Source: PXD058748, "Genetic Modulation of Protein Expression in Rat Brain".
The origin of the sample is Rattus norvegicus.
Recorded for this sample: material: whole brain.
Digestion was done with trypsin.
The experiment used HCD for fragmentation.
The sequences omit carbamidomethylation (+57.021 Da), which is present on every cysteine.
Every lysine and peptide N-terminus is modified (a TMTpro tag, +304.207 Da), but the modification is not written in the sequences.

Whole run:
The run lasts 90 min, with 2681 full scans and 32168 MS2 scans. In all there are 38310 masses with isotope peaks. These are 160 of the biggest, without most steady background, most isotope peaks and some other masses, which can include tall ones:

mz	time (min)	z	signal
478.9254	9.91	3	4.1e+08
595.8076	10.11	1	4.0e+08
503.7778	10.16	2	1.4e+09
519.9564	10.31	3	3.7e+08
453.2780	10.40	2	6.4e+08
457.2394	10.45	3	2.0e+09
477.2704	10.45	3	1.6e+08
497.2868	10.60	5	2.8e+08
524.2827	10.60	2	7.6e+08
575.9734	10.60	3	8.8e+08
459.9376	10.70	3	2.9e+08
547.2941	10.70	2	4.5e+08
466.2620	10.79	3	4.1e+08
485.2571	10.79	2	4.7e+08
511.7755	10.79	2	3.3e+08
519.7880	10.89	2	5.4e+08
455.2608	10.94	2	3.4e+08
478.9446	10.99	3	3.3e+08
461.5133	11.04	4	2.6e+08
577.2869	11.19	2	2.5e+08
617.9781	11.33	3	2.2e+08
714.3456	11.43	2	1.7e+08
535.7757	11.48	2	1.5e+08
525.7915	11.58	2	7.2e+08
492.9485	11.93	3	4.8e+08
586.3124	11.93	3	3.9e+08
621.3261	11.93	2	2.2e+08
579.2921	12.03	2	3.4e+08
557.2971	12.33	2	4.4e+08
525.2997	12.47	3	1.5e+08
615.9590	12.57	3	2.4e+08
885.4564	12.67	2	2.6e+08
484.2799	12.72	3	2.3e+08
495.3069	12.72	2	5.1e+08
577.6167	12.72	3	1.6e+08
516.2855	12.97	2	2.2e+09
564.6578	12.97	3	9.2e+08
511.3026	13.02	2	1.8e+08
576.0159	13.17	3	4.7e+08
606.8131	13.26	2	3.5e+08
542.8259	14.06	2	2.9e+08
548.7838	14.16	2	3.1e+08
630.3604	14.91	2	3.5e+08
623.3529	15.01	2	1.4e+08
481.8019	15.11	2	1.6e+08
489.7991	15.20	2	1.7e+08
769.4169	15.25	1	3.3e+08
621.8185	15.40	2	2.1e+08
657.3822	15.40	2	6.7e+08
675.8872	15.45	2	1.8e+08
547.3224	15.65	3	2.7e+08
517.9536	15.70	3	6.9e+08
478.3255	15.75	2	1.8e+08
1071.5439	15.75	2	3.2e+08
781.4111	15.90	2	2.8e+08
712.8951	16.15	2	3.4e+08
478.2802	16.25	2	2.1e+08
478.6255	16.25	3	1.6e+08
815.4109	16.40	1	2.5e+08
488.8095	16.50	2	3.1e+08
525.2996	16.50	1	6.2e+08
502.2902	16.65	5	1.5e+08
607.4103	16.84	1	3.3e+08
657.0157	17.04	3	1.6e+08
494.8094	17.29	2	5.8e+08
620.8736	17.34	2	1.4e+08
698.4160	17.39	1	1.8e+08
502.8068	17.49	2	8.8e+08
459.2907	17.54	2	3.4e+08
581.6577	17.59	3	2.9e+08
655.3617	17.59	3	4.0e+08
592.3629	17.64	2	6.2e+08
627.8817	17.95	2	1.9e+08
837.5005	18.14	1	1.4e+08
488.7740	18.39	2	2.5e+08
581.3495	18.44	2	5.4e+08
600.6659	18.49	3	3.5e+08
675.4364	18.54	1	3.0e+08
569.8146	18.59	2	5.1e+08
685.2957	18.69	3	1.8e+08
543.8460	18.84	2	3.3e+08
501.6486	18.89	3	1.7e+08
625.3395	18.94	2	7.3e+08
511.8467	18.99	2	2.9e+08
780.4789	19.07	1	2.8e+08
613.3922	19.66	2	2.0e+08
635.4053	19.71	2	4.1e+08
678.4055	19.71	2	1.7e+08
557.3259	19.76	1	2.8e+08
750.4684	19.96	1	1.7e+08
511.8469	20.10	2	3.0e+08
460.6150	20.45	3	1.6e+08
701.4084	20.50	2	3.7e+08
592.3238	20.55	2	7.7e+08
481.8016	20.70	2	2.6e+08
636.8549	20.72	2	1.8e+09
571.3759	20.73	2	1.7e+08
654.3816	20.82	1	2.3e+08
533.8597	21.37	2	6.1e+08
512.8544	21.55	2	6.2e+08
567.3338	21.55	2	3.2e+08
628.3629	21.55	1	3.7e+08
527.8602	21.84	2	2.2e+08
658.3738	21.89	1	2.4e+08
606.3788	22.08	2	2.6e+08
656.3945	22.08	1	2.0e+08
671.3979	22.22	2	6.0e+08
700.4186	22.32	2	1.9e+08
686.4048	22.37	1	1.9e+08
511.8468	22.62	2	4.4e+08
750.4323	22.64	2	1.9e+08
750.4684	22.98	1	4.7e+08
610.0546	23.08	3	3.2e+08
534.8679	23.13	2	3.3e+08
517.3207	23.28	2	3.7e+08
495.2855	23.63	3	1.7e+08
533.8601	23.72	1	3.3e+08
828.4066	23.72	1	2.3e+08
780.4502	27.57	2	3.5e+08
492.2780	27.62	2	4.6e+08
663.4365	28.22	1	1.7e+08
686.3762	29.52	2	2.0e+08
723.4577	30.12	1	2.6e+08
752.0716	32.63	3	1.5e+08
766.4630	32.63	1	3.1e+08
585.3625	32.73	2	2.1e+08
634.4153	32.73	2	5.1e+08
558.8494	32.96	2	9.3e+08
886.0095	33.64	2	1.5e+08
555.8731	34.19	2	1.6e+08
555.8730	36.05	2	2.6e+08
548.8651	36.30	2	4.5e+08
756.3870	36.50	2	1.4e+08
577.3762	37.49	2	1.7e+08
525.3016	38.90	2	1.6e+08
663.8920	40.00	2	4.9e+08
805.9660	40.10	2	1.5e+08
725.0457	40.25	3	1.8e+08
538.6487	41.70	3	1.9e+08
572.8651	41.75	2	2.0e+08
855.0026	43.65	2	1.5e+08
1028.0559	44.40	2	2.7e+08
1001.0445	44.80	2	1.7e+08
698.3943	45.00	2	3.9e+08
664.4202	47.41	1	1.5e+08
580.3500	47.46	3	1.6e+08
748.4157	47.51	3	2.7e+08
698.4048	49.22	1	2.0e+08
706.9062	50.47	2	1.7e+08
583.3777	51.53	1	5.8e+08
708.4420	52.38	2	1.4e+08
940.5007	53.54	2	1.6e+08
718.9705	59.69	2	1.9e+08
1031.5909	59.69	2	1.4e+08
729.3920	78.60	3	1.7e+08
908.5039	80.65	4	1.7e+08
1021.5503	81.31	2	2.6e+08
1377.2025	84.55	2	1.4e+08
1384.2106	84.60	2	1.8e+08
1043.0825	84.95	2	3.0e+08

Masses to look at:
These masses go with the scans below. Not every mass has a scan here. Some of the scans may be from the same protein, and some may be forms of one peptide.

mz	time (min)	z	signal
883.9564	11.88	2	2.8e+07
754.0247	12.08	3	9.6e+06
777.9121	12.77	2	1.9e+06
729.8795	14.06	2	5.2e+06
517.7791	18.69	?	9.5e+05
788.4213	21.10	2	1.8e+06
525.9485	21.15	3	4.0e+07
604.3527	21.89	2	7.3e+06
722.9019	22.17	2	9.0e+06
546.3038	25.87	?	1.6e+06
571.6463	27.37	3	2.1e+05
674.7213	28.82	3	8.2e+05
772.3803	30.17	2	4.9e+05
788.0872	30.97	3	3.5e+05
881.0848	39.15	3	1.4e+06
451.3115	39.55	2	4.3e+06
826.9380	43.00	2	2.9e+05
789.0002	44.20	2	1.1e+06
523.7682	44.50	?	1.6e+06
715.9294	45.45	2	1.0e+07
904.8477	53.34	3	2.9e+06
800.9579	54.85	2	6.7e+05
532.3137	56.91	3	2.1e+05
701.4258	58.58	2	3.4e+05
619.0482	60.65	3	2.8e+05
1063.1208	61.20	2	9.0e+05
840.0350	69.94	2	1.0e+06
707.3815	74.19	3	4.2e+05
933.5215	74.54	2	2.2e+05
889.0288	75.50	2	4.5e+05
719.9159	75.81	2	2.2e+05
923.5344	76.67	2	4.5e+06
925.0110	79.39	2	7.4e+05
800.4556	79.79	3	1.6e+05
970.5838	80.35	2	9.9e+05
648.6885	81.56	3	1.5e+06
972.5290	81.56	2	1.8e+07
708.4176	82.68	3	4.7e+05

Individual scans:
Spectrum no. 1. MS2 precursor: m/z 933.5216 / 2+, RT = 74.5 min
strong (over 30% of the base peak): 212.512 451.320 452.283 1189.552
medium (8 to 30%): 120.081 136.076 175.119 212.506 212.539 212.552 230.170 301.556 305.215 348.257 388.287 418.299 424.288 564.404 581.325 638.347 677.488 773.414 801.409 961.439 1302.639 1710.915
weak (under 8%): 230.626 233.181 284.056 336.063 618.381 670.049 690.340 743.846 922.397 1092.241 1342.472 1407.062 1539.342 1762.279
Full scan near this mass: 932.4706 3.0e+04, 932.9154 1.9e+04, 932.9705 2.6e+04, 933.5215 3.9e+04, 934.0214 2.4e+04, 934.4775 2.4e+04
Annotated peaks:
451.320	y1 +K
564.404	y2 +L
677.488	y3 +L
452.283	b1 +F
581.325	b2 +E
638.347	b3 +G
801.409	b4 +Y
961.439	b5 +C
1189.552	b7 +ID
1302.639	b8 +L
424.288	a1
773.414	a4
120.081	immonium F
136.076	immonium Y
305.215	cleaved tag
Candidate sequences:
- FEGYCIDLLK (good, 85%)
- FEGYCLDLLK (speculative, 10%)
Mass alone cannot separate the I and L versions.
Source protein: Glutamate receptor (Grik3, A6IS78)

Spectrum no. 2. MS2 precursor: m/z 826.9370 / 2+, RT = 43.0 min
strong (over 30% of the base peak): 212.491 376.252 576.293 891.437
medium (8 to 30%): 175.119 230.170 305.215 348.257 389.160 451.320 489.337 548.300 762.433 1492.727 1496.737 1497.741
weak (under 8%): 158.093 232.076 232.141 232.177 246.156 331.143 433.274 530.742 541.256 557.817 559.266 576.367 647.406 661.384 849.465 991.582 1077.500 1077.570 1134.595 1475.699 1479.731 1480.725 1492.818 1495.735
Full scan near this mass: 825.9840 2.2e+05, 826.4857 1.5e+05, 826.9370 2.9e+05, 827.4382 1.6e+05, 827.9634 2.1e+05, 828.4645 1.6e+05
Annotated peaks:
175.119	y1 +R
246.156	y2 +A
576.293	y5 +GIC
891.437	y8 +SID
1077.500	y10 +AD
376.252	b1 +A
489.337	b2 +I
576.367	b3 +S
647.406	b4 +A
762.433	b5 +D
849.465	b6 +S
1077.570	b8 +ID
1134.595	b9 +G
158.093	y1-NH3
389.160	y3-NH3
559.266	y5-NH3
530.742	y10-NH3++
348.257	a1
232.076	internal CA
331.143	internal GIC
305.215	cleaved tag
Candidate sequences:
- AISADSIDGICAR (firm, 99%)
Source protein: DCN1-like protein 3 (Dcun1d3, Q4V8B2)

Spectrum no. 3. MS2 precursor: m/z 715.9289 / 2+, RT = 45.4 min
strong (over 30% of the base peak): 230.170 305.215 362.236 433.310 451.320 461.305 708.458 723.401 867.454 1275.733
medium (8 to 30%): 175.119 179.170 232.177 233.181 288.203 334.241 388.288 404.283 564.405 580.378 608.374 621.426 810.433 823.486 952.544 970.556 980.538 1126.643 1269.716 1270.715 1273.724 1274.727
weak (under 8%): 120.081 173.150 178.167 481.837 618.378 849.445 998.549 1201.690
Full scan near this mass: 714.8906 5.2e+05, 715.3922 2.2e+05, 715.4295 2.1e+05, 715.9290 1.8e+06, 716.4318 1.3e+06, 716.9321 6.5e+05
Annotated peaks:
451.320	y1 +K
564.405	y2 +L
621.426	y3 +G
708.458	y4 +S
823.486	y5 +D
970.556	y6 +F
362.236	b1 +G
461.305	b2 +V
608.374	b3 +F
723.401	b4 +D
810.433	b5 +S
867.454	b6 +G
980.538	b7 +L
952.544	y6-H2O
849.445	b6-H2O
334.241	a1
433.310	a2
580.378	a3
120.081	immonium F
305.215	cleaved tag
Candidate sequences:
- GVFDSGLK (firm, 99%)
Source protein: Succinate--CoA ligase [GDP-forming] subunit beta, mitochondrial (Suclg2, A0A8I6AHY6)

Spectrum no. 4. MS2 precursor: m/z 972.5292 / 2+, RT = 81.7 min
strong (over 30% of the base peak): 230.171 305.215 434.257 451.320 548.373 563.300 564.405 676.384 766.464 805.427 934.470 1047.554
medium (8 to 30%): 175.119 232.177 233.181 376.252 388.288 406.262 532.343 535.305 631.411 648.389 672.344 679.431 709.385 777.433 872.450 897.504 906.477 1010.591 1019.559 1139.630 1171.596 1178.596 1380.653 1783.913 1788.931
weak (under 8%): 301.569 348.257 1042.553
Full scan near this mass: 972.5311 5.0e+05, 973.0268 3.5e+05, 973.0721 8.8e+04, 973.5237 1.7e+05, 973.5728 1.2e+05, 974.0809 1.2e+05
Annotated peaks:
451.320	y1 +K
564.405	y2 +I
679.431	y3 +D
766.464	y4 +S
897.504	y5 +M
1010.591	y6 +L
1139.630	y7 +E
434.257	b1 +E
563.300	b2 +E
676.384	b3 +L
805.427	b4 +E
934.470	b5 +E
1047.554	b6 +L
1178.596	b7 +M
1380.653	b9 +SD
406.262	a1
535.305	a2
648.389	a3
777.433	a4
906.477	a5
1019.559	a6
305.215	cleaved tag
Candidate sequences:
- EELEELMSDIK (firm, 99%)
Source protein: Syntaxin-1A (Stx1a, P32851)

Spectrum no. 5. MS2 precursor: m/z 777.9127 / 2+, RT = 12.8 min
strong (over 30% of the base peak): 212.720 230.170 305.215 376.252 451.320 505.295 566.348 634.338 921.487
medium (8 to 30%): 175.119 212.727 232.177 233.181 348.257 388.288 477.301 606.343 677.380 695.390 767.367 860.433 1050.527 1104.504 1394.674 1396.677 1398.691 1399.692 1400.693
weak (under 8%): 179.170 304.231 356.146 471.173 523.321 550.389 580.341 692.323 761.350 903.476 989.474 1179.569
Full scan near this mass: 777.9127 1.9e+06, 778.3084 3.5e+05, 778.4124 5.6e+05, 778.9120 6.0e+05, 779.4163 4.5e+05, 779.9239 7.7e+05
Annotated peaks:
451.320	y1 +K
566.348	y2 +D
695.390	y3 +E
921.487	y5 +PE
1050.527	y6 +E
1179.569	y7 +E
376.252	b1 +A
505.295	b2 +E
634.338	b3 +E
860.433	b5 +PE
989.474	b6 +E
1104.504	b7 +D
677.380	y3-H2O
903.476	y5-H2O
348.257	a1
477.301	a2
606.343	a3
356.146	internal EEP
471.173	internal PEED
305.215	cleaved tag
Candidate sequences:
- AEEPEEDK (firm, 99%)
Source protein: Family with sequence similarity 114, member A1 (Fam114a1, A0A8I5ZXD6)

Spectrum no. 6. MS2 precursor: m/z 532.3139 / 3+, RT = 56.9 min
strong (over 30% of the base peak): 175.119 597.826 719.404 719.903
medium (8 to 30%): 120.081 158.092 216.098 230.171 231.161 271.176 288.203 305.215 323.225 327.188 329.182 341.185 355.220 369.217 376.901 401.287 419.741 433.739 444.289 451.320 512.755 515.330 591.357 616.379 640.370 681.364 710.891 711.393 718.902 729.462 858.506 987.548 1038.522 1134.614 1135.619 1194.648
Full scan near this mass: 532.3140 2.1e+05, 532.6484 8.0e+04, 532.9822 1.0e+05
Annotated peaks:
175.119	y1 +R
288.203	y2 +I
401.287	y3 +L
515.330	y4 +N
616.379	y5 +T
729.462	y6 +L
858.506	y7 +E
987.548	y8 +E
1134.614	y9 +F
231.161	b1++ +R
369.217	b3++ +FE
433.739	b4++ +E
1194.648	b7 +LTN
597.826	b7++
158.092	y1-NH3
271.176	y2-NH3
591.357	b2-NH3
216.098	internal TN
329.182	internal LTN
120.081	immonium F
305.215	cleaved tag
1135.619	y9 isotope
Candidate sequences:
- RFEELTNLIR (firm, 99%)
Source protein: Eukaryotic translation initiation factor 3 subunit C (Eif3c, B5DFC8)

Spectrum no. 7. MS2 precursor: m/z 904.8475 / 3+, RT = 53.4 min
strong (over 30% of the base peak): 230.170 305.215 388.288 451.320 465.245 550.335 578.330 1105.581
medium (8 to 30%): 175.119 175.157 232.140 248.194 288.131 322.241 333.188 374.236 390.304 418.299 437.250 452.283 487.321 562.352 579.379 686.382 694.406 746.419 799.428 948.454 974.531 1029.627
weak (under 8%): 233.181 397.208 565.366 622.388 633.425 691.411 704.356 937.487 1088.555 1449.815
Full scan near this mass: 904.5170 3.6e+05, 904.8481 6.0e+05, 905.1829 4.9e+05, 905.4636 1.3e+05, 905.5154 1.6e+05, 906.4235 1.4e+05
Annotated peaks:
451.320	y1 +K
579.379	y2 +Q
694.406	y3 +D
937.487	y5 +NE
1105.581	y7 +PA
465.245	b1 +C
578.330	b2 +I
746.419	b4 +PA
974.531	b6 +LD
562.352	y2-NH3
1088.555	y7-NH3
437.250	a1
550.335	a2
397.208	internal PALD
633.425	internal SLK
305.215	cleaved tag
Candidate sequences:
- CIPALDSLKPANEDQK selected as M+1 (good, 90%)

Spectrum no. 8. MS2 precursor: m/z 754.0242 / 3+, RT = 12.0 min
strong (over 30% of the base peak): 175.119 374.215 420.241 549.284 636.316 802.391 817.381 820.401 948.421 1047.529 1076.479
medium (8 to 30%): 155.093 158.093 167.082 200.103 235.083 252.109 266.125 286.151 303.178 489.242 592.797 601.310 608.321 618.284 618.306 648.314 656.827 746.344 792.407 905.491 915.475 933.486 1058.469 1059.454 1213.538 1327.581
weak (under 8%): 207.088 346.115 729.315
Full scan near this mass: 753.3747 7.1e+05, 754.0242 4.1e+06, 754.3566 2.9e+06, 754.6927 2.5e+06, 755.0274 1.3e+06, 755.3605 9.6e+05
Annotated peaks:
175.119	y1 +R
303.178	y2 +Q
374.215	y3 +A
489.242	y4 +D
618.284	y5 +E
746.344	y6 +Q
817.381	y7 +A
948.421	y8 +M
1076.479	y9 +Q
1213.538	y10 +H
1327.581	y11 +N
420.241	b1 +D
549.284	b2 +E
636.316	b3 +S
820.401	b5 +PS
933.486	b6 +I
1047.529	b7 +N
592.797	b8++ +H
656.827	b9++ +Q
158.093	y1-NH3
286.151	y2-NH3
729.315	y6-NH3
1058.469	y9-H2O
1059.454	y9-NH3
618.306	b3-H2O
802.391	b5-H2O
915.475	b6-H2O
648.314	b9-NH3++
608.321	a3
792.407	a5
905.491	a6
200.103	internal AQ
252.109	internal NH
266.125	internal HQ
Candidate sequences:
- DESPSINHQMAQEDAQR (firm, 99%)
Source protein: Annexin (Anxa7, F7F6D1)

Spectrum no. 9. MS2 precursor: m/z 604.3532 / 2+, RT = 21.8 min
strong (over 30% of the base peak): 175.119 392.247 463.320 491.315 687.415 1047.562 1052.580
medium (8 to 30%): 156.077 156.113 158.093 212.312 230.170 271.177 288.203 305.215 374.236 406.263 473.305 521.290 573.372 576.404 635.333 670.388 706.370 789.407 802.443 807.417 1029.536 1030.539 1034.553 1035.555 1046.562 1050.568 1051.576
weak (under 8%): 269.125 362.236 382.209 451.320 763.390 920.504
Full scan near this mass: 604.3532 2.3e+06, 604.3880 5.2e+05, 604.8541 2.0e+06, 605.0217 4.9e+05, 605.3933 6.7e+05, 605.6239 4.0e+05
Annotated peaks:
175.119	y1 +R
288.203	y2 +L
573.372	y5 +ATL
687.415	y6 +N
802.443	y7 +D
406.263	b1 +T
521.290	b2 +D
635.333	b3 +N
706.370	b4 +A
807.417	b5 +T
920.504	b6 +L
158.093	y1-NH3
271.177	y2-NH3
670.388	y6-NH3
789.407	b5-H2O
305.215	cleaved tag
Candidate sequences:
- TDNATLLR (firm, 99%)
Source protein: WD repeat and FYVE domain-containing protein 3 (Wdfy3, A0A8I6A7K7)

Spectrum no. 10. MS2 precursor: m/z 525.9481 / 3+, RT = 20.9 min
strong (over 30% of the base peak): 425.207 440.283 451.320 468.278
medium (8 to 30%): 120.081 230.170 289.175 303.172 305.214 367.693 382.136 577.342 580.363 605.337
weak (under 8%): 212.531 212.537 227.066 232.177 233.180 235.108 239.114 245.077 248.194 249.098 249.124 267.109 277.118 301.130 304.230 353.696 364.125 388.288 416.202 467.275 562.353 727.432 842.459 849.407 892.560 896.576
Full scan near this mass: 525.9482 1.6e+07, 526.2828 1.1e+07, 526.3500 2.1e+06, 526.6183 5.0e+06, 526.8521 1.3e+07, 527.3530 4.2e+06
Annotated peaks:
451.320	y1 +K
580.363	y2 +E
727.432	y3 +F
842.459	y4 +D
468.278	b1 +Y
605.337	b2 +H
303.172	b2++
367.693	b3++ +E
849.407	b4 +D
425.207	b4++
562.353	y2-H2O
416.202	b4-H2O++
440.283	a1
577.342	a2
227.066	internal ED-H2O
239.114	internal HE-CO
245.077	internal ED
249.098	internal HE-H2O
249.124	internal FE-CO
267.109	internal HE
277.118	internal FE
364.125	internal HED-H2O
382.136	internal HED
120.081	immonium F
305.214	cleaved tag
Candidate sequences:
- YHEDFEK (firm, 99%)
Source protein: Lasp-2 (Nebl, A6JM82)

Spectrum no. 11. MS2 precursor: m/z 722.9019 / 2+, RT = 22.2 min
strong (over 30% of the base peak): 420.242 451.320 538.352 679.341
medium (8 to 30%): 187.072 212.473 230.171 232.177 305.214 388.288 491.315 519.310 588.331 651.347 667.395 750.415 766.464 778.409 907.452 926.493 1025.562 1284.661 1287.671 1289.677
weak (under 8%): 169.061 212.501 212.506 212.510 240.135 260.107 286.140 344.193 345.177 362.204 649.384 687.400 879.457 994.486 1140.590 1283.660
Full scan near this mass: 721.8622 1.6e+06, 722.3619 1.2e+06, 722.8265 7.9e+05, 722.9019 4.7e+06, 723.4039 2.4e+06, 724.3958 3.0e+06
Annotated peaks:
451.320	y1 +K
538.352	y2 +S
667.395	y3 +E
766.464	y4 +V
926.493	y5 +C
1025.562	y6 +V
420.242	b1 +D
519.310	b2 +V
679.341	b3 +C
778.409	b4 +V
907.452	b5 +E
994.486	b6 +S
649.384	y3-H2O
491.315	a2
651.347	a3
750.415	a4
879.457	a5
260.107	internal VC
305.214	cleaved tag
Candidate sequences:
- DVCVESK (firm, 99%)
Source protein: Ankyrin-3 (Ank3, O70511)

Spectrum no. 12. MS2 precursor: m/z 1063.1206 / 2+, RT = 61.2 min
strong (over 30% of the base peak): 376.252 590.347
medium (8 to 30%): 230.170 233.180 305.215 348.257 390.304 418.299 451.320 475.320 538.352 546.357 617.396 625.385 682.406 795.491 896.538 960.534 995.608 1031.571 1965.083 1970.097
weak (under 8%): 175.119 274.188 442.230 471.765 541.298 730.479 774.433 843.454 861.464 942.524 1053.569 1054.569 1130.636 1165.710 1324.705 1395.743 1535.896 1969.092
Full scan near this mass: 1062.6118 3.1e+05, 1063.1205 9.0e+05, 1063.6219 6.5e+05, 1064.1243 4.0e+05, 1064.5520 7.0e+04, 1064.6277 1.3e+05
Annotated peaks:
451.320	y1 +K
538.352	y2 +S
625.385	y3 +S
682.406	y4 +G
795.491	y5 +L
896.538	y6 +T
995.608	y7 +V
1165.710	y9 +AV
1535.896	y13
376.252	b1 +A
475.320	b2 +V
590.347	b3 +D
774.433	b5 +PS
861.464	b6 +S
960.534	b7 +V
1031.571	b8 +A
1130.636	b9 +V
843.454	b6-H2O
942.524	b7-H2O
348.257	a1
442.230	internal PSSVA
541.298	internal PSSVAV
305.215	cleaved tag
Candidate sequences:
- AVDPSSVAVVTLGSSK (firm, 99%)
Source protein: Nuclear pore membrane glycoprotein 210 (Nup210, P11654)

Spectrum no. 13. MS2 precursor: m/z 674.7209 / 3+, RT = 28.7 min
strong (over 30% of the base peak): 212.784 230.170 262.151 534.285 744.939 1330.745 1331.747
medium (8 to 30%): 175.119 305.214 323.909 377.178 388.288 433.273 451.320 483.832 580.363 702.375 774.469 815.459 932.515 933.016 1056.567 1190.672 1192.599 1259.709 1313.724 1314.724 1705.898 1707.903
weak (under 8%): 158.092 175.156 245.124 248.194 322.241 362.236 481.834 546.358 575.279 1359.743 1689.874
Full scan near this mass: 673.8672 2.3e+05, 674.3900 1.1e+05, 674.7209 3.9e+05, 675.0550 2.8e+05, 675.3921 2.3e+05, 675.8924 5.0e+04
Annotated peaks:
451.320	y1 +K
580.363	y2 +E
744.939	y10++
362.236	b1 +G
534.285	b3 +GD
702.375	b5 +PA
815.459	b6 +L
1314.724	b10
1190.672	y7-NH3
305.214	cleaved tag
Candidate sequences:
- GGDPALIRETQEK (firm, 99%)
Source protein: Serine--tRNA ligase, cytoplasmic (Sars1, Q6P799)

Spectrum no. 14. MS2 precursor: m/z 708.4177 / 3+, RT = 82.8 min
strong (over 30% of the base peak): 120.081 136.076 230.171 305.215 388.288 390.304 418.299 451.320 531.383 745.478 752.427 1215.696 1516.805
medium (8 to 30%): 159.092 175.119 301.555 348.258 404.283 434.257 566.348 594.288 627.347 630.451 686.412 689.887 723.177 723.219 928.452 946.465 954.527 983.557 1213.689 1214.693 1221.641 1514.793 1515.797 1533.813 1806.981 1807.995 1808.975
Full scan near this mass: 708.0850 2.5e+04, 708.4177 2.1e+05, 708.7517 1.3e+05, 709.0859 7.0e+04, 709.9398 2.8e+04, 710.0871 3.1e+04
Annotated peaks:
451.320	y1 +K
566.348	y2 +D
752.427	y3 +W
689.887	y8++
418.299	b1 +I
531.383	b2 +L
630.451	b3 +V
745.478	b4 +D
686.412	b9++
390.304	a1
159.092	immonium W
305.215	cleaved tag
Candidate sequences:
- ILVDLERLDWDK (firm, 99%)
Source protein: Glycogen phosphorylase, muscle form (Pygm, P09812)

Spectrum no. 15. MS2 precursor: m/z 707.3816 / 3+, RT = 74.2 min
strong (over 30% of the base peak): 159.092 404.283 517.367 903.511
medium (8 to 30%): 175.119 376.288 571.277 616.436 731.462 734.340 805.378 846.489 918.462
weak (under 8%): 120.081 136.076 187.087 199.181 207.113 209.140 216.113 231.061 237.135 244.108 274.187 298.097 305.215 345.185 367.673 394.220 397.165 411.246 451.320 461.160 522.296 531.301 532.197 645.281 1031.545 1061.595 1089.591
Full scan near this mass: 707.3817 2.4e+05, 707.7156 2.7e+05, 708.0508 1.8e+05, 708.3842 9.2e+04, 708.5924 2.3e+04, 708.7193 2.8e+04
Annotated peaks:
175.119	y1 +R
274.187	y2 +V
411.246	y3 +H
571.277	y4 +C
734.340	y5 +Y
367.673	y5++
805.378	y6 +A
918.462	y7 +L
1031.545	y8 +I
404.283	b1 +V
517.367	b2 +L
616.436	b3 +V
731.462	b4 +D
846.489	b5 +D
903.511	b6 +G
1089.591	b7 +W
394.220	y3-NH3
376.288	a1
1061.595	a7
209.140	internal HV-CO
216.113	internal GW-CO
231.061	internal DD
237.135	internal HV
244.108	internal GW
298.097	internal CH
397.165	internal CHV
461.160	internal YCH
532.197	internal AYCH
136.076	immonium Y
159.092	immonium W
305.215	cleaved tag
Candidate sequences:
- VLVDDGWILAYCHVR (firm, 99%)
Source protein: Prolyl endopeptidase-like (Prepl, Q5HZA6)

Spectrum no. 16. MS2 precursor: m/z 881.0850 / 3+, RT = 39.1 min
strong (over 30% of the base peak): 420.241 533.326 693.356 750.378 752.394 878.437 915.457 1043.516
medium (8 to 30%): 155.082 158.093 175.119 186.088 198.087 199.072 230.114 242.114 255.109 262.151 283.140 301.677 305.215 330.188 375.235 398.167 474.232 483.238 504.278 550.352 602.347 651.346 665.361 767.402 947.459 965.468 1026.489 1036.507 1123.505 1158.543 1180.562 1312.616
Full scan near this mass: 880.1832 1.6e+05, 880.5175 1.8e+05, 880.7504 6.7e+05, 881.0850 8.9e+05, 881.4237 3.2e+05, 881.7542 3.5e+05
Annotated peaks:
175.119	y1 +R
262.151	y2 +S
375.235	y3 +L
504.278	y4 +E
651.346	y5 +F
752.394	y6 +T
915.457	y7 +Y
1043.516	y8 +Q
1158.543	y9 +D
420.241	b1 +D
533.326	b2 +L
693.356	b3 +C
750.378	b4 +G
878.437	b5 +Q
965.468	b6 +S
1036.507	b7 +A
158.093	y1-NH3
1026.489	y8-NH3
1312.616	y11-CH4SO
947.459	b6-H2O
665.361	a3
186.088	internal GQ
230.114	internal TQ
305.215	cleaved tag
Candidate sequences:
- DLCGQSATQAM(+15.99)DQYTFELSR (good, 90%)
Source protein: Vitamin D-binding protein (Gc, P04276)

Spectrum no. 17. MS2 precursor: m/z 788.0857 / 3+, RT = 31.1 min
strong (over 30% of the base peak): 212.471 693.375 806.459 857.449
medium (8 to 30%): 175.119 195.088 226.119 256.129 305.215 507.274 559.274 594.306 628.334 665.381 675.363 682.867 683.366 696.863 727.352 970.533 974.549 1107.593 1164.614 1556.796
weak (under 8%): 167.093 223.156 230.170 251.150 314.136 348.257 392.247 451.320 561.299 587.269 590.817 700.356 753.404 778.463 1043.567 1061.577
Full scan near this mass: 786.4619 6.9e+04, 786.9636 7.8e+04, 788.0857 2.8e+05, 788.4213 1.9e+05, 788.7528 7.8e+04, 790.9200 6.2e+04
Annotated peaks:
175.119	y1 +R
561.299	y5
857.449	y8 +PQA
970.533	y9 +L
1107.593	y10 +H
1164.614	y11 +G
1556.796	y15
392.247	b1 +S
507.274	b2 +D
594.306	b3 +S
693.375	b4 +V
806.459	b5 +L
974.549	b7 +PA
1061.577	b8 +S
628.334	b10++ +HG
696.863	b11++ +H
753.404	b12++ +L
675.363	b4-H2O
1043.567	b8-H2O
590.817	b9-H2O++
665.381	a4
778.463	a5
167.093	internal HG-CO
195.088	internal HG
223.156	internal HL-CO
226.119	internal PQ
251.150	internal HL
256.129	internal PAS
587.269	internal PASHGH
305.215	cleaved tag
Candidate sequences:
- SDSVLPASHGHLPQAGSLER (firm, 99%)
Source protein: Misshapen-like kinase 1 (Mink1, F1LP90)

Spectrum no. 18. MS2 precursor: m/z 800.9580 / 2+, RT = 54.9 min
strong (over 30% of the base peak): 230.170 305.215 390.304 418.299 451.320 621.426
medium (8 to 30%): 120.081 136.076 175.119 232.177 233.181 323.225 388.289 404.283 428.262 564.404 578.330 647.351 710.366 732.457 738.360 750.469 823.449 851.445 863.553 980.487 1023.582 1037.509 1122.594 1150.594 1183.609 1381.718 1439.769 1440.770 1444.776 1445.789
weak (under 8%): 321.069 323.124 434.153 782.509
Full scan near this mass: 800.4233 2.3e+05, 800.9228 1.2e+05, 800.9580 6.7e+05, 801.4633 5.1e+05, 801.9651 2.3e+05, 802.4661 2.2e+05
Annotated peaks:
451.320	y1 +K
564.404	y2 +L
621.426	y3 +G
750.469	y4 +E
863.553	y5 +L
1023.582	y6 +C
1183.609	y7 +C
418.299	b1 +I
578.330	b2 +C
738.360	b3 +C
851.445	b4 +L
980.487	b5 +E
1037.509	b6 +G
1150.594	b7 +L
732.457	y4-H2O
390.304	a1
710.366	a3
823.449	a4
1122.594	a7
321.069	internal CC
434.153	internal CCL
305.215	cleaved tag
Candidate sequences:
- ICCLEGLK (firm, 99%)
Source protein: Voltage-dependent calcium channel gamma-8 subunit (Cacng8, Q8VHW5)

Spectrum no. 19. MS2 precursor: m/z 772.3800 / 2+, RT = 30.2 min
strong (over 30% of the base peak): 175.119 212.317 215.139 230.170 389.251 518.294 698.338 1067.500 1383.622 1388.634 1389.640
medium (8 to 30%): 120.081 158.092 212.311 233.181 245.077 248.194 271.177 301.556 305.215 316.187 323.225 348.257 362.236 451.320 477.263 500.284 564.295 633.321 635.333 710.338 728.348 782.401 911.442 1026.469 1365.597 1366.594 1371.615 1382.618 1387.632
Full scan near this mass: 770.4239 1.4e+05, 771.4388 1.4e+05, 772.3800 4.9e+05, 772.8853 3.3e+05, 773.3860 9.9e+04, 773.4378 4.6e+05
Annotated peaks:
175.119	y1 +R
389.251	y3 +TL
518.294	y4 +E
633.321	y5 +D
1067.500	y9
362.236	b1 +G
477.263	b2 +D
564.295	b3 +S
635.333	b4 +A
782.401	b5 +F
911.442	b6 +E
1026.469	b7 +D
158.092	y1-NH3
271.177	y2-NH3
500.284	y4-H2O
215.139	internal TL
245.077	internal ED
120.081	immonium F
305.215	cleaved tag
Candidate sequences:
- GDSAFEDETLR (firm, 99%)
Source protein: Tubby-like protein (Tulp3, F1M656)

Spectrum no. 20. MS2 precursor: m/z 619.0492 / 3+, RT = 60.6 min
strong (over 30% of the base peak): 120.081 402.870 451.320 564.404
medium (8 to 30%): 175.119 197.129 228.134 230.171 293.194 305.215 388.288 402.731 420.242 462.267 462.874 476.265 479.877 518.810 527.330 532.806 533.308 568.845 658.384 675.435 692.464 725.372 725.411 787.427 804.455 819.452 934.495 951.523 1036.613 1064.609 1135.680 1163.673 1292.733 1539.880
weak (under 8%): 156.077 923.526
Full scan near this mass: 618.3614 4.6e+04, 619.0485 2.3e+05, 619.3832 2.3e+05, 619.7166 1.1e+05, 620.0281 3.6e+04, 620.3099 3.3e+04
Annotated peaks:
451.320	y1 +K
564.404	y2 +L
692.464	y3 +Q
804.455	b4
402.731	b4++
951.523	b5 +F
476.265	b5++
1064.609	b6 +L
532.806	b6++
1163.673	b7 +V
675.435	y3-NH3
658.384	b3-NH3
787.427	b4-NH3
934.495	b5-NH3
923.526	a5
1036.613	a6
1135.680	a7
228.134	internal VQ
120.081	immonium F
305.215	cleaved tag
533.308	b6++ isotope
Candidate sequences:
- RDVEFLVQLK (firm, 98%)
Source protein: Phosphatidylinositol 5-phosphate 4-kinase type-2 gamma (Pip4k2c, A6HQT5)

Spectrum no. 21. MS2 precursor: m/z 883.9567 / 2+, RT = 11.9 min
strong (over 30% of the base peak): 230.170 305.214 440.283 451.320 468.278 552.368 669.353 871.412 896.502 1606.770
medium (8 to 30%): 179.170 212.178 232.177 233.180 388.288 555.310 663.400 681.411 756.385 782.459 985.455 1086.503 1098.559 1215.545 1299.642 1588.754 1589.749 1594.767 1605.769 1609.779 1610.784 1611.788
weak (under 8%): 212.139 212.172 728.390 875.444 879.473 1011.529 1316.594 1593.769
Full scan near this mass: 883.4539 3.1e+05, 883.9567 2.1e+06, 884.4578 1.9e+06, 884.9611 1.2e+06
Annotated peaks:
451.320	y1 +K
552.368	y2 +T
681.411	y3 +E
782.459	y4 +T
896.502	y5 +N
1011.529	y6 +D
1098.559	y7 +S
1299.642	y9 +SN
468.278	b1 +Y
555.310	b2 +S
669.353	b3 +N
756.385	b4 +S
871.412	b5 +D
985.455	b6 +N
1086.503	b7 +T
1215.545	b8 +E
1316.594	b9 +T
663.400	y3-H2O
879.473	y5-NH3
440.283	a1
728.390	a4
875.444	prec-NH3++
305.214	cleaved tag
Candidate sequences:
- YSNSDNTETK (firm, 99%)
Source protein: G protein-coupled receptor 158 (Gpr158, A0A0A0MY13)

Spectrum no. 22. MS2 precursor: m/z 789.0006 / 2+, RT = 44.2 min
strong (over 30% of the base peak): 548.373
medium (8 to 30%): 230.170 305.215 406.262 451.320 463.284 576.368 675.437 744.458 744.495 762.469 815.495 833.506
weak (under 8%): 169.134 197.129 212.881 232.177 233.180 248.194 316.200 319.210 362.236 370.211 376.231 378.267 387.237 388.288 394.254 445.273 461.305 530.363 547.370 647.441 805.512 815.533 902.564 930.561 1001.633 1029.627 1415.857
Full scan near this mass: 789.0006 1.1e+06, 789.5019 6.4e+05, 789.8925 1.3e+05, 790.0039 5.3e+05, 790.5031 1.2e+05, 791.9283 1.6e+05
Annotated peaks:
451.320	y1 +K
548.373	y2 +P
647.441	y3 +V
744.495	y4 +P
815.533	y5 +A
902.564	y6 +S
1001.633	y7 +V
406.262	b1 +T
463.284	b2 +G
576.368	b3 +I
675.437	b4 +V
762.469	b5 +S
833.506	b6 +A
930.561	b7 +P
1029.627	b8 +V
530.363	y2-H2O
445.273	b2-H2O
744.458	b5-H2O
815.495	b6-H2O
378.267	a1
805.512	a6
169.134	internal PV-CO
197.129	internal PV
305.215	cleaved tag
Candidate sequences:
- TGIVSAPVPK (firm, 99%)
Source protein: Small ribosomal subunit protein uS5 (Rps2, P27952)

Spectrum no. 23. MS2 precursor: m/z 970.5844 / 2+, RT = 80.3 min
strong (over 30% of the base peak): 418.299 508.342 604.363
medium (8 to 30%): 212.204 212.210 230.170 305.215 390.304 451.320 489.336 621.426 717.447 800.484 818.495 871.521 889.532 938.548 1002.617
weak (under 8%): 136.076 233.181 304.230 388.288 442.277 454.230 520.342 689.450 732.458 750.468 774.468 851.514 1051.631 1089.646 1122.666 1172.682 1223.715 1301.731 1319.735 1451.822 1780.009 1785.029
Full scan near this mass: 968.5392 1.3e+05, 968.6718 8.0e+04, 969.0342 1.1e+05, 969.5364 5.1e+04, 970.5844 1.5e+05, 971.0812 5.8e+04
Annotated peaks:
451.320	y1 +K
508.342	y2 +G
621.426	y3 +L
750.468	y4 +E
851.514	y5 +T
938.548	y6 +S
1051.631	y7 +I
1122.666	y8 +A
1223.715	y9 +T
1451.822	y11 +DI
418.299	b1 +L
489.336	b2 +A
604.363	b3 +D
717.447	b4 +I
818.495	b5 +T
889.532	b6 +A
1002.617	b7 +I
1089.646	b8 +S
1319.735	b10 +TE
732.458	y4-H2O
800.484	b5-H2O
871.521	b6-H2O
1172.682	b9-H2O
1301.731	b10-H2O
390.304	a1
689.450	a4
305.215	cleaved tag
Candidate sequences:
- LADITAISTELGK (firm, 99%)
Source protein: Pleckstrin homology domain-containing family M member 2 (Plekhm2, D4A932)

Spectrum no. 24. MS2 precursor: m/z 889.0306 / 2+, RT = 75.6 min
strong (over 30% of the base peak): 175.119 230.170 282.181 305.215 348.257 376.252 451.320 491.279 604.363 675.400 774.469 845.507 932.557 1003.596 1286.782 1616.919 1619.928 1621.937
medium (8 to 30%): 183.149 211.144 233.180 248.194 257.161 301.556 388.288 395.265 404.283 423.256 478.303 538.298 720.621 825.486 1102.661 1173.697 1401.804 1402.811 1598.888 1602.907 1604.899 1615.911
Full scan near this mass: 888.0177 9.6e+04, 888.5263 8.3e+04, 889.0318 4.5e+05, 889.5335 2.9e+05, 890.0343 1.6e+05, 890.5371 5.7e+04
Annotated peaks:
175.119	y1 +R
538.298	y4 +TYV
932.557	y8
1003.596	y9 +A
1102.661	y10 +V
1173.697	y11 +A
1286.782	y12 +L
1401.804	y13 +D
376.252	b1 +A
491.279	b2 +D
604.363	b3 +L
675.400	b4 +A
774.469	b5 +V
845.507	b6 +A
257.161	y2-NH3
348.257	a1
183.149	internal PL-CO
211.144	internal PL
282.181	internal APL
395.265	internal PLAI
305.215	cleaved tag
1402.811	y13 isotope
Candidate sequences:
- ADLAVAPLAITYVR (firm, 99%)
Source protein: Glutamate receptor ionotropic, kainate 2 (Grik2, P42260)

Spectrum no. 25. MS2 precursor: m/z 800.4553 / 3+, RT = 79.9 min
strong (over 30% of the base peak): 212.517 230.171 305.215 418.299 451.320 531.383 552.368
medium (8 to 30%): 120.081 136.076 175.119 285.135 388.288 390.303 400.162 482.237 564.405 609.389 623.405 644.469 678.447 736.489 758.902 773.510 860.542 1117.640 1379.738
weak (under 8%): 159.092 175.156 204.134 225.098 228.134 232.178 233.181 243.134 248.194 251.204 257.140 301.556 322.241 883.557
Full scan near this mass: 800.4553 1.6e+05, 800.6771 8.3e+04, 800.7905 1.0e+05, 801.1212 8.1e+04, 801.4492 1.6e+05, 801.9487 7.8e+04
Annotated peaks:
451.320	y1 +K
552.368	y2 +T
623.405	y3 +A
736.489	y4 +L
883.557	y5 +F
418.299	b1 +L
531.383	b2 +L
644.469	b3 +L
773.510	b4 +E
860.542	b5 +S
1117.640	b7 +QE
1379.738	b9 +FD
758.902	b10++ +H
390.303	a1
243.134	internal LE
257.140	internal HF-CO
285.135	internal HF
400.162	internal FDH
120.081	immonium F
305.215	cleaved tag
Candidate sequences:
- LLLESQEFDHFLATK (firm, 99%)
Source protein: 2-oxoadipate dehydrogenase complex component E1 (Dhtkd1, Q4KLP0)

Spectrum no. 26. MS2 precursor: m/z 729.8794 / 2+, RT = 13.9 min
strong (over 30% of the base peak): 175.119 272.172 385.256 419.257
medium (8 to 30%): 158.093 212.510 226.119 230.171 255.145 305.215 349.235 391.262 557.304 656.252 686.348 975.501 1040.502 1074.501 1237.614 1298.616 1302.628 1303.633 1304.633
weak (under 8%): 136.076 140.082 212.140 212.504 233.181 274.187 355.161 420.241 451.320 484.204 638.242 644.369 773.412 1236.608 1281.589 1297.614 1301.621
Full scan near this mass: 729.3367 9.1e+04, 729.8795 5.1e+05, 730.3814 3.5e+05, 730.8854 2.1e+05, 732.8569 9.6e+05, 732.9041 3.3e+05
Annotated peaks:
175.119	y1 +R
272.172	y2 +P
385.256	y3 +I
557.304	y5 +GD
686.348	y6 +E
1040.502	y9 +PQE
419.257	b1 +N
644.369	b3 +PQ
773.412	b4 +E
1074.501	b7 +EGD
158.093	y1-NH3
255.145	y2-NH3
391.262	a1
226.119	internal PQ
355.161	internal PQE
484.204	internal PQEE
656.252	internal PQEEGD
305.215	cleaved tag
Candidate sequences:
- NPQEEGDIPR (firm, 99%)
Source protein: Protein phosphatase 1, regulatory subunit 3F (Ppp1r3f, A0A8I6AHW4)

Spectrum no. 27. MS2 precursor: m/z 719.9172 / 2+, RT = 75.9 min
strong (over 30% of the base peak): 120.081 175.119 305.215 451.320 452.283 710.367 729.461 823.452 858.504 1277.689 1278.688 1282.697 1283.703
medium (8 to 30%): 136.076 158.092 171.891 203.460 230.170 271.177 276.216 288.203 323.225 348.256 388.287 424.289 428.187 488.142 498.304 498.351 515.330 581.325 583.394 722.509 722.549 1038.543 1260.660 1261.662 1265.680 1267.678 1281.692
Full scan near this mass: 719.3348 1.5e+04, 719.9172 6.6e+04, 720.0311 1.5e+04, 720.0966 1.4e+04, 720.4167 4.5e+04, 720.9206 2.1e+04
Compared with scan 6, this peptide measures about 156.10 Da lighter. The peaks in common include scan 6's y1, y2, y4, y6 and y7. Shifted by that mass: that scan's b7 to 1038.543 (b6 here).
Annotated peaks:
175.119	y1 +R
288.203	y2 +I
515.330	y4 +NL
729.461	y6 +LT
858.504	y7 +E
452.283	b1 +F
581.325	b2 +E
710.367	b3 +E
823.452	b4 +L
1038.543	b6 +TN
158.092	y1-NH3
271.177	y2-NH3
498.304	y4-NH3
424.289	a1
120.081	immonium F
305.215	cleaved tag
Candidate sequences:
- FEELTNLIR (firm, 99%)
Source protein: Eukaryotic translation initiation factor 3 subunit C (Eif3c, B5DFC8)

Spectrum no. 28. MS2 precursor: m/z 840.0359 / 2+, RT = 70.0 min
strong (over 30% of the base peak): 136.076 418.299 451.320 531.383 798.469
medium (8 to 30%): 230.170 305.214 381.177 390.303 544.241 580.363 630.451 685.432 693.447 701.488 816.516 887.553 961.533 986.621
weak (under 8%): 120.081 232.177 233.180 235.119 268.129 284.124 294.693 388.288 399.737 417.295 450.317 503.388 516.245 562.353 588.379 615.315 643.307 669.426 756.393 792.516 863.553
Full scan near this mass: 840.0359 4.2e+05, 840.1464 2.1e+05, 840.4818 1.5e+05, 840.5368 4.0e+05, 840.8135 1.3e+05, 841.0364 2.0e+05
Annotated peaks:
451.320	y1 +K
580.363	y2 +E
693.447	y3 +I
792.516	y4 +V
863.553	y5 +A
418.299	b1 +L
531.383	b2 +L
630.451	b3 +V
701.488	b4 +A
816.516	b5 +D
887.553	b6 +A
986.621	b7 +V
562.353	y2-H2O
390.303	a1
503.388	a2
305.214	cleaved tag
Candidate sequences:
- LLVADAVIEK (firm, 99%)
Source protein: tryptophan--tRNA ligase (Wars2, F1M8H2)
Likely co-fragmented peptide: LPPGEYVLVPSTFEPHK (3+, m/z 840.15): y2 588.379, b4 669.426, y3 685.432, b5 798.469, b6 961.533

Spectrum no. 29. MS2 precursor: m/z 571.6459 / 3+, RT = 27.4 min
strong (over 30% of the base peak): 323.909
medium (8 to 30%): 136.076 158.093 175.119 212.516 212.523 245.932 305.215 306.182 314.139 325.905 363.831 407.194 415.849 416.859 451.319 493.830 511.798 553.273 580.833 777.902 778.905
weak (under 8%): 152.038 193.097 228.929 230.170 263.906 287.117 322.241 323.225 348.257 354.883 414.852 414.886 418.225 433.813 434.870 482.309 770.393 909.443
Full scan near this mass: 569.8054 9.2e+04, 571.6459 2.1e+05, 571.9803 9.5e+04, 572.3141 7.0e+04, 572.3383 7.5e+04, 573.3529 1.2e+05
Annotated peaks:
175.119	y1 +R
553.273	y4 +QYS
909.443	y7 +NLE
580.833	b7++
158.093	y1-NH3
136.076	immonium Y
305.215	cleaved tag
Candidate sequences:
- TRLENLEQYSR (tentative, 50%)
- anything else (tentative, 50%)
Source protein: Neuronal pentraxin-1 (Nptx1, P47971), if the peptide is right

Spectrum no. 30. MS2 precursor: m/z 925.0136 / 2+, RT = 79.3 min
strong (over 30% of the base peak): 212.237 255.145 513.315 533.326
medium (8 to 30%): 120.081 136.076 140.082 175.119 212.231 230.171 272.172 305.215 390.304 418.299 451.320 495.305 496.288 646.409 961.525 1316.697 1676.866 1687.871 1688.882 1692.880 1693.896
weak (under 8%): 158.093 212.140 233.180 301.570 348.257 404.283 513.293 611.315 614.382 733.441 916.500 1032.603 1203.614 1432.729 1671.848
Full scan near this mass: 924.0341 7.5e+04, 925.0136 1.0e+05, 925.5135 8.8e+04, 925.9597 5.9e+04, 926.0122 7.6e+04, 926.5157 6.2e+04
Annotated peaks:
175.119	y1 +R
272.172	y2 +P
513.315	y4 +QL
1203.614	y10
1316.697	y11 +L
418.299	b1 +L
533.326	b2 +D
646.409	b3 +L
733.441	b4 +S
961.525	b6 +NN
158.093	y1-NH3
255.145	y2-NH3
495.305	y4-H2O
496.288	y4-NH3
611.315	y5-NH3
390.304	a1
916.500	prec-NH3++
120.081	immonium F
305.215	cleaved tag
Candidate sequences:
- LDLSNNFLDQLPR (firm, 99%)
Source protein: RCG29987 (Lrtm2, A6IL81)

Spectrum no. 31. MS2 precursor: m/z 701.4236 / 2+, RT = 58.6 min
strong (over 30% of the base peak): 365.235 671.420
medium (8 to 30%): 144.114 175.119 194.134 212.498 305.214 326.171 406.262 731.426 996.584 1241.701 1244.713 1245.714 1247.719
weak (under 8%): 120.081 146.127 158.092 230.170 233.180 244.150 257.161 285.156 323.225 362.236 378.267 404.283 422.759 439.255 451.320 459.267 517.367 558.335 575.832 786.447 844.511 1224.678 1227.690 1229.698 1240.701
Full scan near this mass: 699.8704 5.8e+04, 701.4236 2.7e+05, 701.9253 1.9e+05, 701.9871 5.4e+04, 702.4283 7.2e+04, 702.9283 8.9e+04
Annotated peaks:
175.119	y1 +R
459.267	y5
558.335	y6 +V
671.420	y7 +L
786.447	y8 +D
996.584	y10 +PL
406.262	b1 +T
731.426	b4 +PLD
844.511	b5 +L
158.092	y1-NH3
257.161	y2-NH3
378.267	a1
285.156	internal VGGA
326.171	internal PLD
439.255	internal PLDL
305.214	cleaved tag
Candidate sequences:
- TPLDLVGGAVR (firm, 99%)
Source protein: Beta-1,4 N-acetylgalactosaminyltransferase 1 (B4galnt1, Q10468)

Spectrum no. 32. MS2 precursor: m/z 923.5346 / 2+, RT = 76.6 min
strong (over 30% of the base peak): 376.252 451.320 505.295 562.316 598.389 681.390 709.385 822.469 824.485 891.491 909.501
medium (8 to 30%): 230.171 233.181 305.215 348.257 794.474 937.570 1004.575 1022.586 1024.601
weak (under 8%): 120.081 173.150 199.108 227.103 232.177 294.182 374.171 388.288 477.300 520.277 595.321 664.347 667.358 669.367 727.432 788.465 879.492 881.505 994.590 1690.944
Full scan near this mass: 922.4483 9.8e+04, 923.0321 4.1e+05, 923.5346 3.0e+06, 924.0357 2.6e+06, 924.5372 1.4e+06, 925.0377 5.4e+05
Annotated peaks:
451.320	y1 +K
598.389	y2 +F
727.432	y3 +E
824.485	y4 +P
937.570	y5 +L
1024.601	y6 +S
376.252	b1 +A
505.295	b2 +E
562.316	b3 +G
709.385	b4 +F
822.469	b5 +I
909.501	b6 +S
1022.586	b7 +L
891.491	b6-H2O
1004.575	b7-H2O
348.257	a1
477.300	a2
681.390	a4
794.474	a5
881.505	a6
994.590	a7
199.108	internal PE-CO
227.103	internal PE
374.171	internal PEF
120.081	immonium F
305.215	cleaved tag
Candidate sequences:
- AEGFISLPEFK (firm, 99%)
Source protein: Connector enhancer of kinase suppressor of ras 2 (Cnksr2, Q9Z1T4)

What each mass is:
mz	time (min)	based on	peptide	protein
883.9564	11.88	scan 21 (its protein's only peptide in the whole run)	YSNSDNTETK	Gpr158 (rests on one peptide)
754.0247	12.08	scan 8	DESPSINHQMAQEDAQR	Anxa7
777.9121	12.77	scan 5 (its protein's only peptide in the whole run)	AEEPEEDK	Fam114a1 (rests on one peptide)
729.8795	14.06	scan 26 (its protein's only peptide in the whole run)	NPQEEGDIPR	Ppp1r3f (rests on one peptide)
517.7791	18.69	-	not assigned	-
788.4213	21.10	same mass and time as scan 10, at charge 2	YHEDFEK	Nebl
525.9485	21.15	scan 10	YHEDFEK	Nebl
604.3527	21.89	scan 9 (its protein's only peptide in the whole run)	TDNATLLR	Wdfy3 (rests on one peptide)
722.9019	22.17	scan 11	DVCVESK	Ank3
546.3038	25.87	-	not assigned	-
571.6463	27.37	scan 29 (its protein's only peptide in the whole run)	TRLENLEQYSR (uncertain)	Nptx1, if the peptide is right (rests on one peptide)
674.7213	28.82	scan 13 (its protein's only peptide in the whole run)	GGDPALIRETQEK	Sars1 (rests on one peptide)
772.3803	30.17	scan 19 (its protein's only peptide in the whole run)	GDSAFEDETLR	Tulp3 (rests on one peptide)
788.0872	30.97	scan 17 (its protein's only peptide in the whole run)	SDSVLPASHGHLPQAGSLER	Mink1 (rests on one peptide)
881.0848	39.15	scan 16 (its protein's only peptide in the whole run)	DLCGQSATQAM(+15.99)DQYTFELSR	Gc (rests on one peptide)
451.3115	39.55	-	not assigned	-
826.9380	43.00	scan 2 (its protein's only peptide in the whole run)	AISADSIDGICAR	Dcun1d3 (rests on one peptide)
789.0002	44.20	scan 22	TGIVSAPVPK	Rps2
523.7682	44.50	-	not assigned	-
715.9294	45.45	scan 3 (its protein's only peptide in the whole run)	GVFDSGLK	Suclg2 (rests on one peptide)
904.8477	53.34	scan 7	CIPALDSLKPANEDQK selected as M+1	-
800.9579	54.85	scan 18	ICCLEGLK	Cacng8
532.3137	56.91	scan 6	RFEELTNLIR	Eif3c
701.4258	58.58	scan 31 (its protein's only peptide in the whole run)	TPLDLVGGAVR	B4galnt1 (rests on one peptide)
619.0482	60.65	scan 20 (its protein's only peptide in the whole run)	RDVEFLVQLK	Pip4k2c (rests on one peptide)
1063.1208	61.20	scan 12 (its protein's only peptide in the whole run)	AVDPSSVAVVTLGSSK	Nup210 (rests on one peptide)
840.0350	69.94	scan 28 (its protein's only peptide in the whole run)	LLVADAVIEK	Wars2 (rests on one peptide)
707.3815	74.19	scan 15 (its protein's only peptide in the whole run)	VLVDDGWILAYCHVR	Prepl (rests on one peptide)
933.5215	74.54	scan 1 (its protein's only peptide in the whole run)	FEGYCIDLLK	Grik3 (rests on one peptide)
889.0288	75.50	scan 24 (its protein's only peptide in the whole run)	ADLAVAPLAITYVR	Grik2 (rests on one peptide)
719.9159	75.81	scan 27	FEELTNLIR	Eif3c
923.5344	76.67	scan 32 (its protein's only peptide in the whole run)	AEGFISLPEFK	Cnksr2 (rests on one peptide)
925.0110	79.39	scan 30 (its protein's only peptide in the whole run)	LDLSNNFLDQLPR	Lrtm2 (rests on one peptide)
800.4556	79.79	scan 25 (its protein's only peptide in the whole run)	LLLESQEFDHFLATK	Dhtkd1 (rests on one peptide)
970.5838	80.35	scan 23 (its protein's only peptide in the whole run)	LADITAISTELGK	Plekhm2 (rests on one peptide)
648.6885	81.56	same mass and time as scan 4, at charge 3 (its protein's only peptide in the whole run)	EELEELMSDIK	Stx1a (rests on one peptide)
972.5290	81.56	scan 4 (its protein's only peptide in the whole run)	EELEELMSDIK	Stx1a (rests on one peptide)
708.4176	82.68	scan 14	ILVDLERLDWDK	Pygm

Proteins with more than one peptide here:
- Scans 6 and 27: 2 peptides of Eukaryotic translation initiation factor 3 subunit C (Eif3c, B5DFC8). These scans cover residues 56-65 of its 911 residues.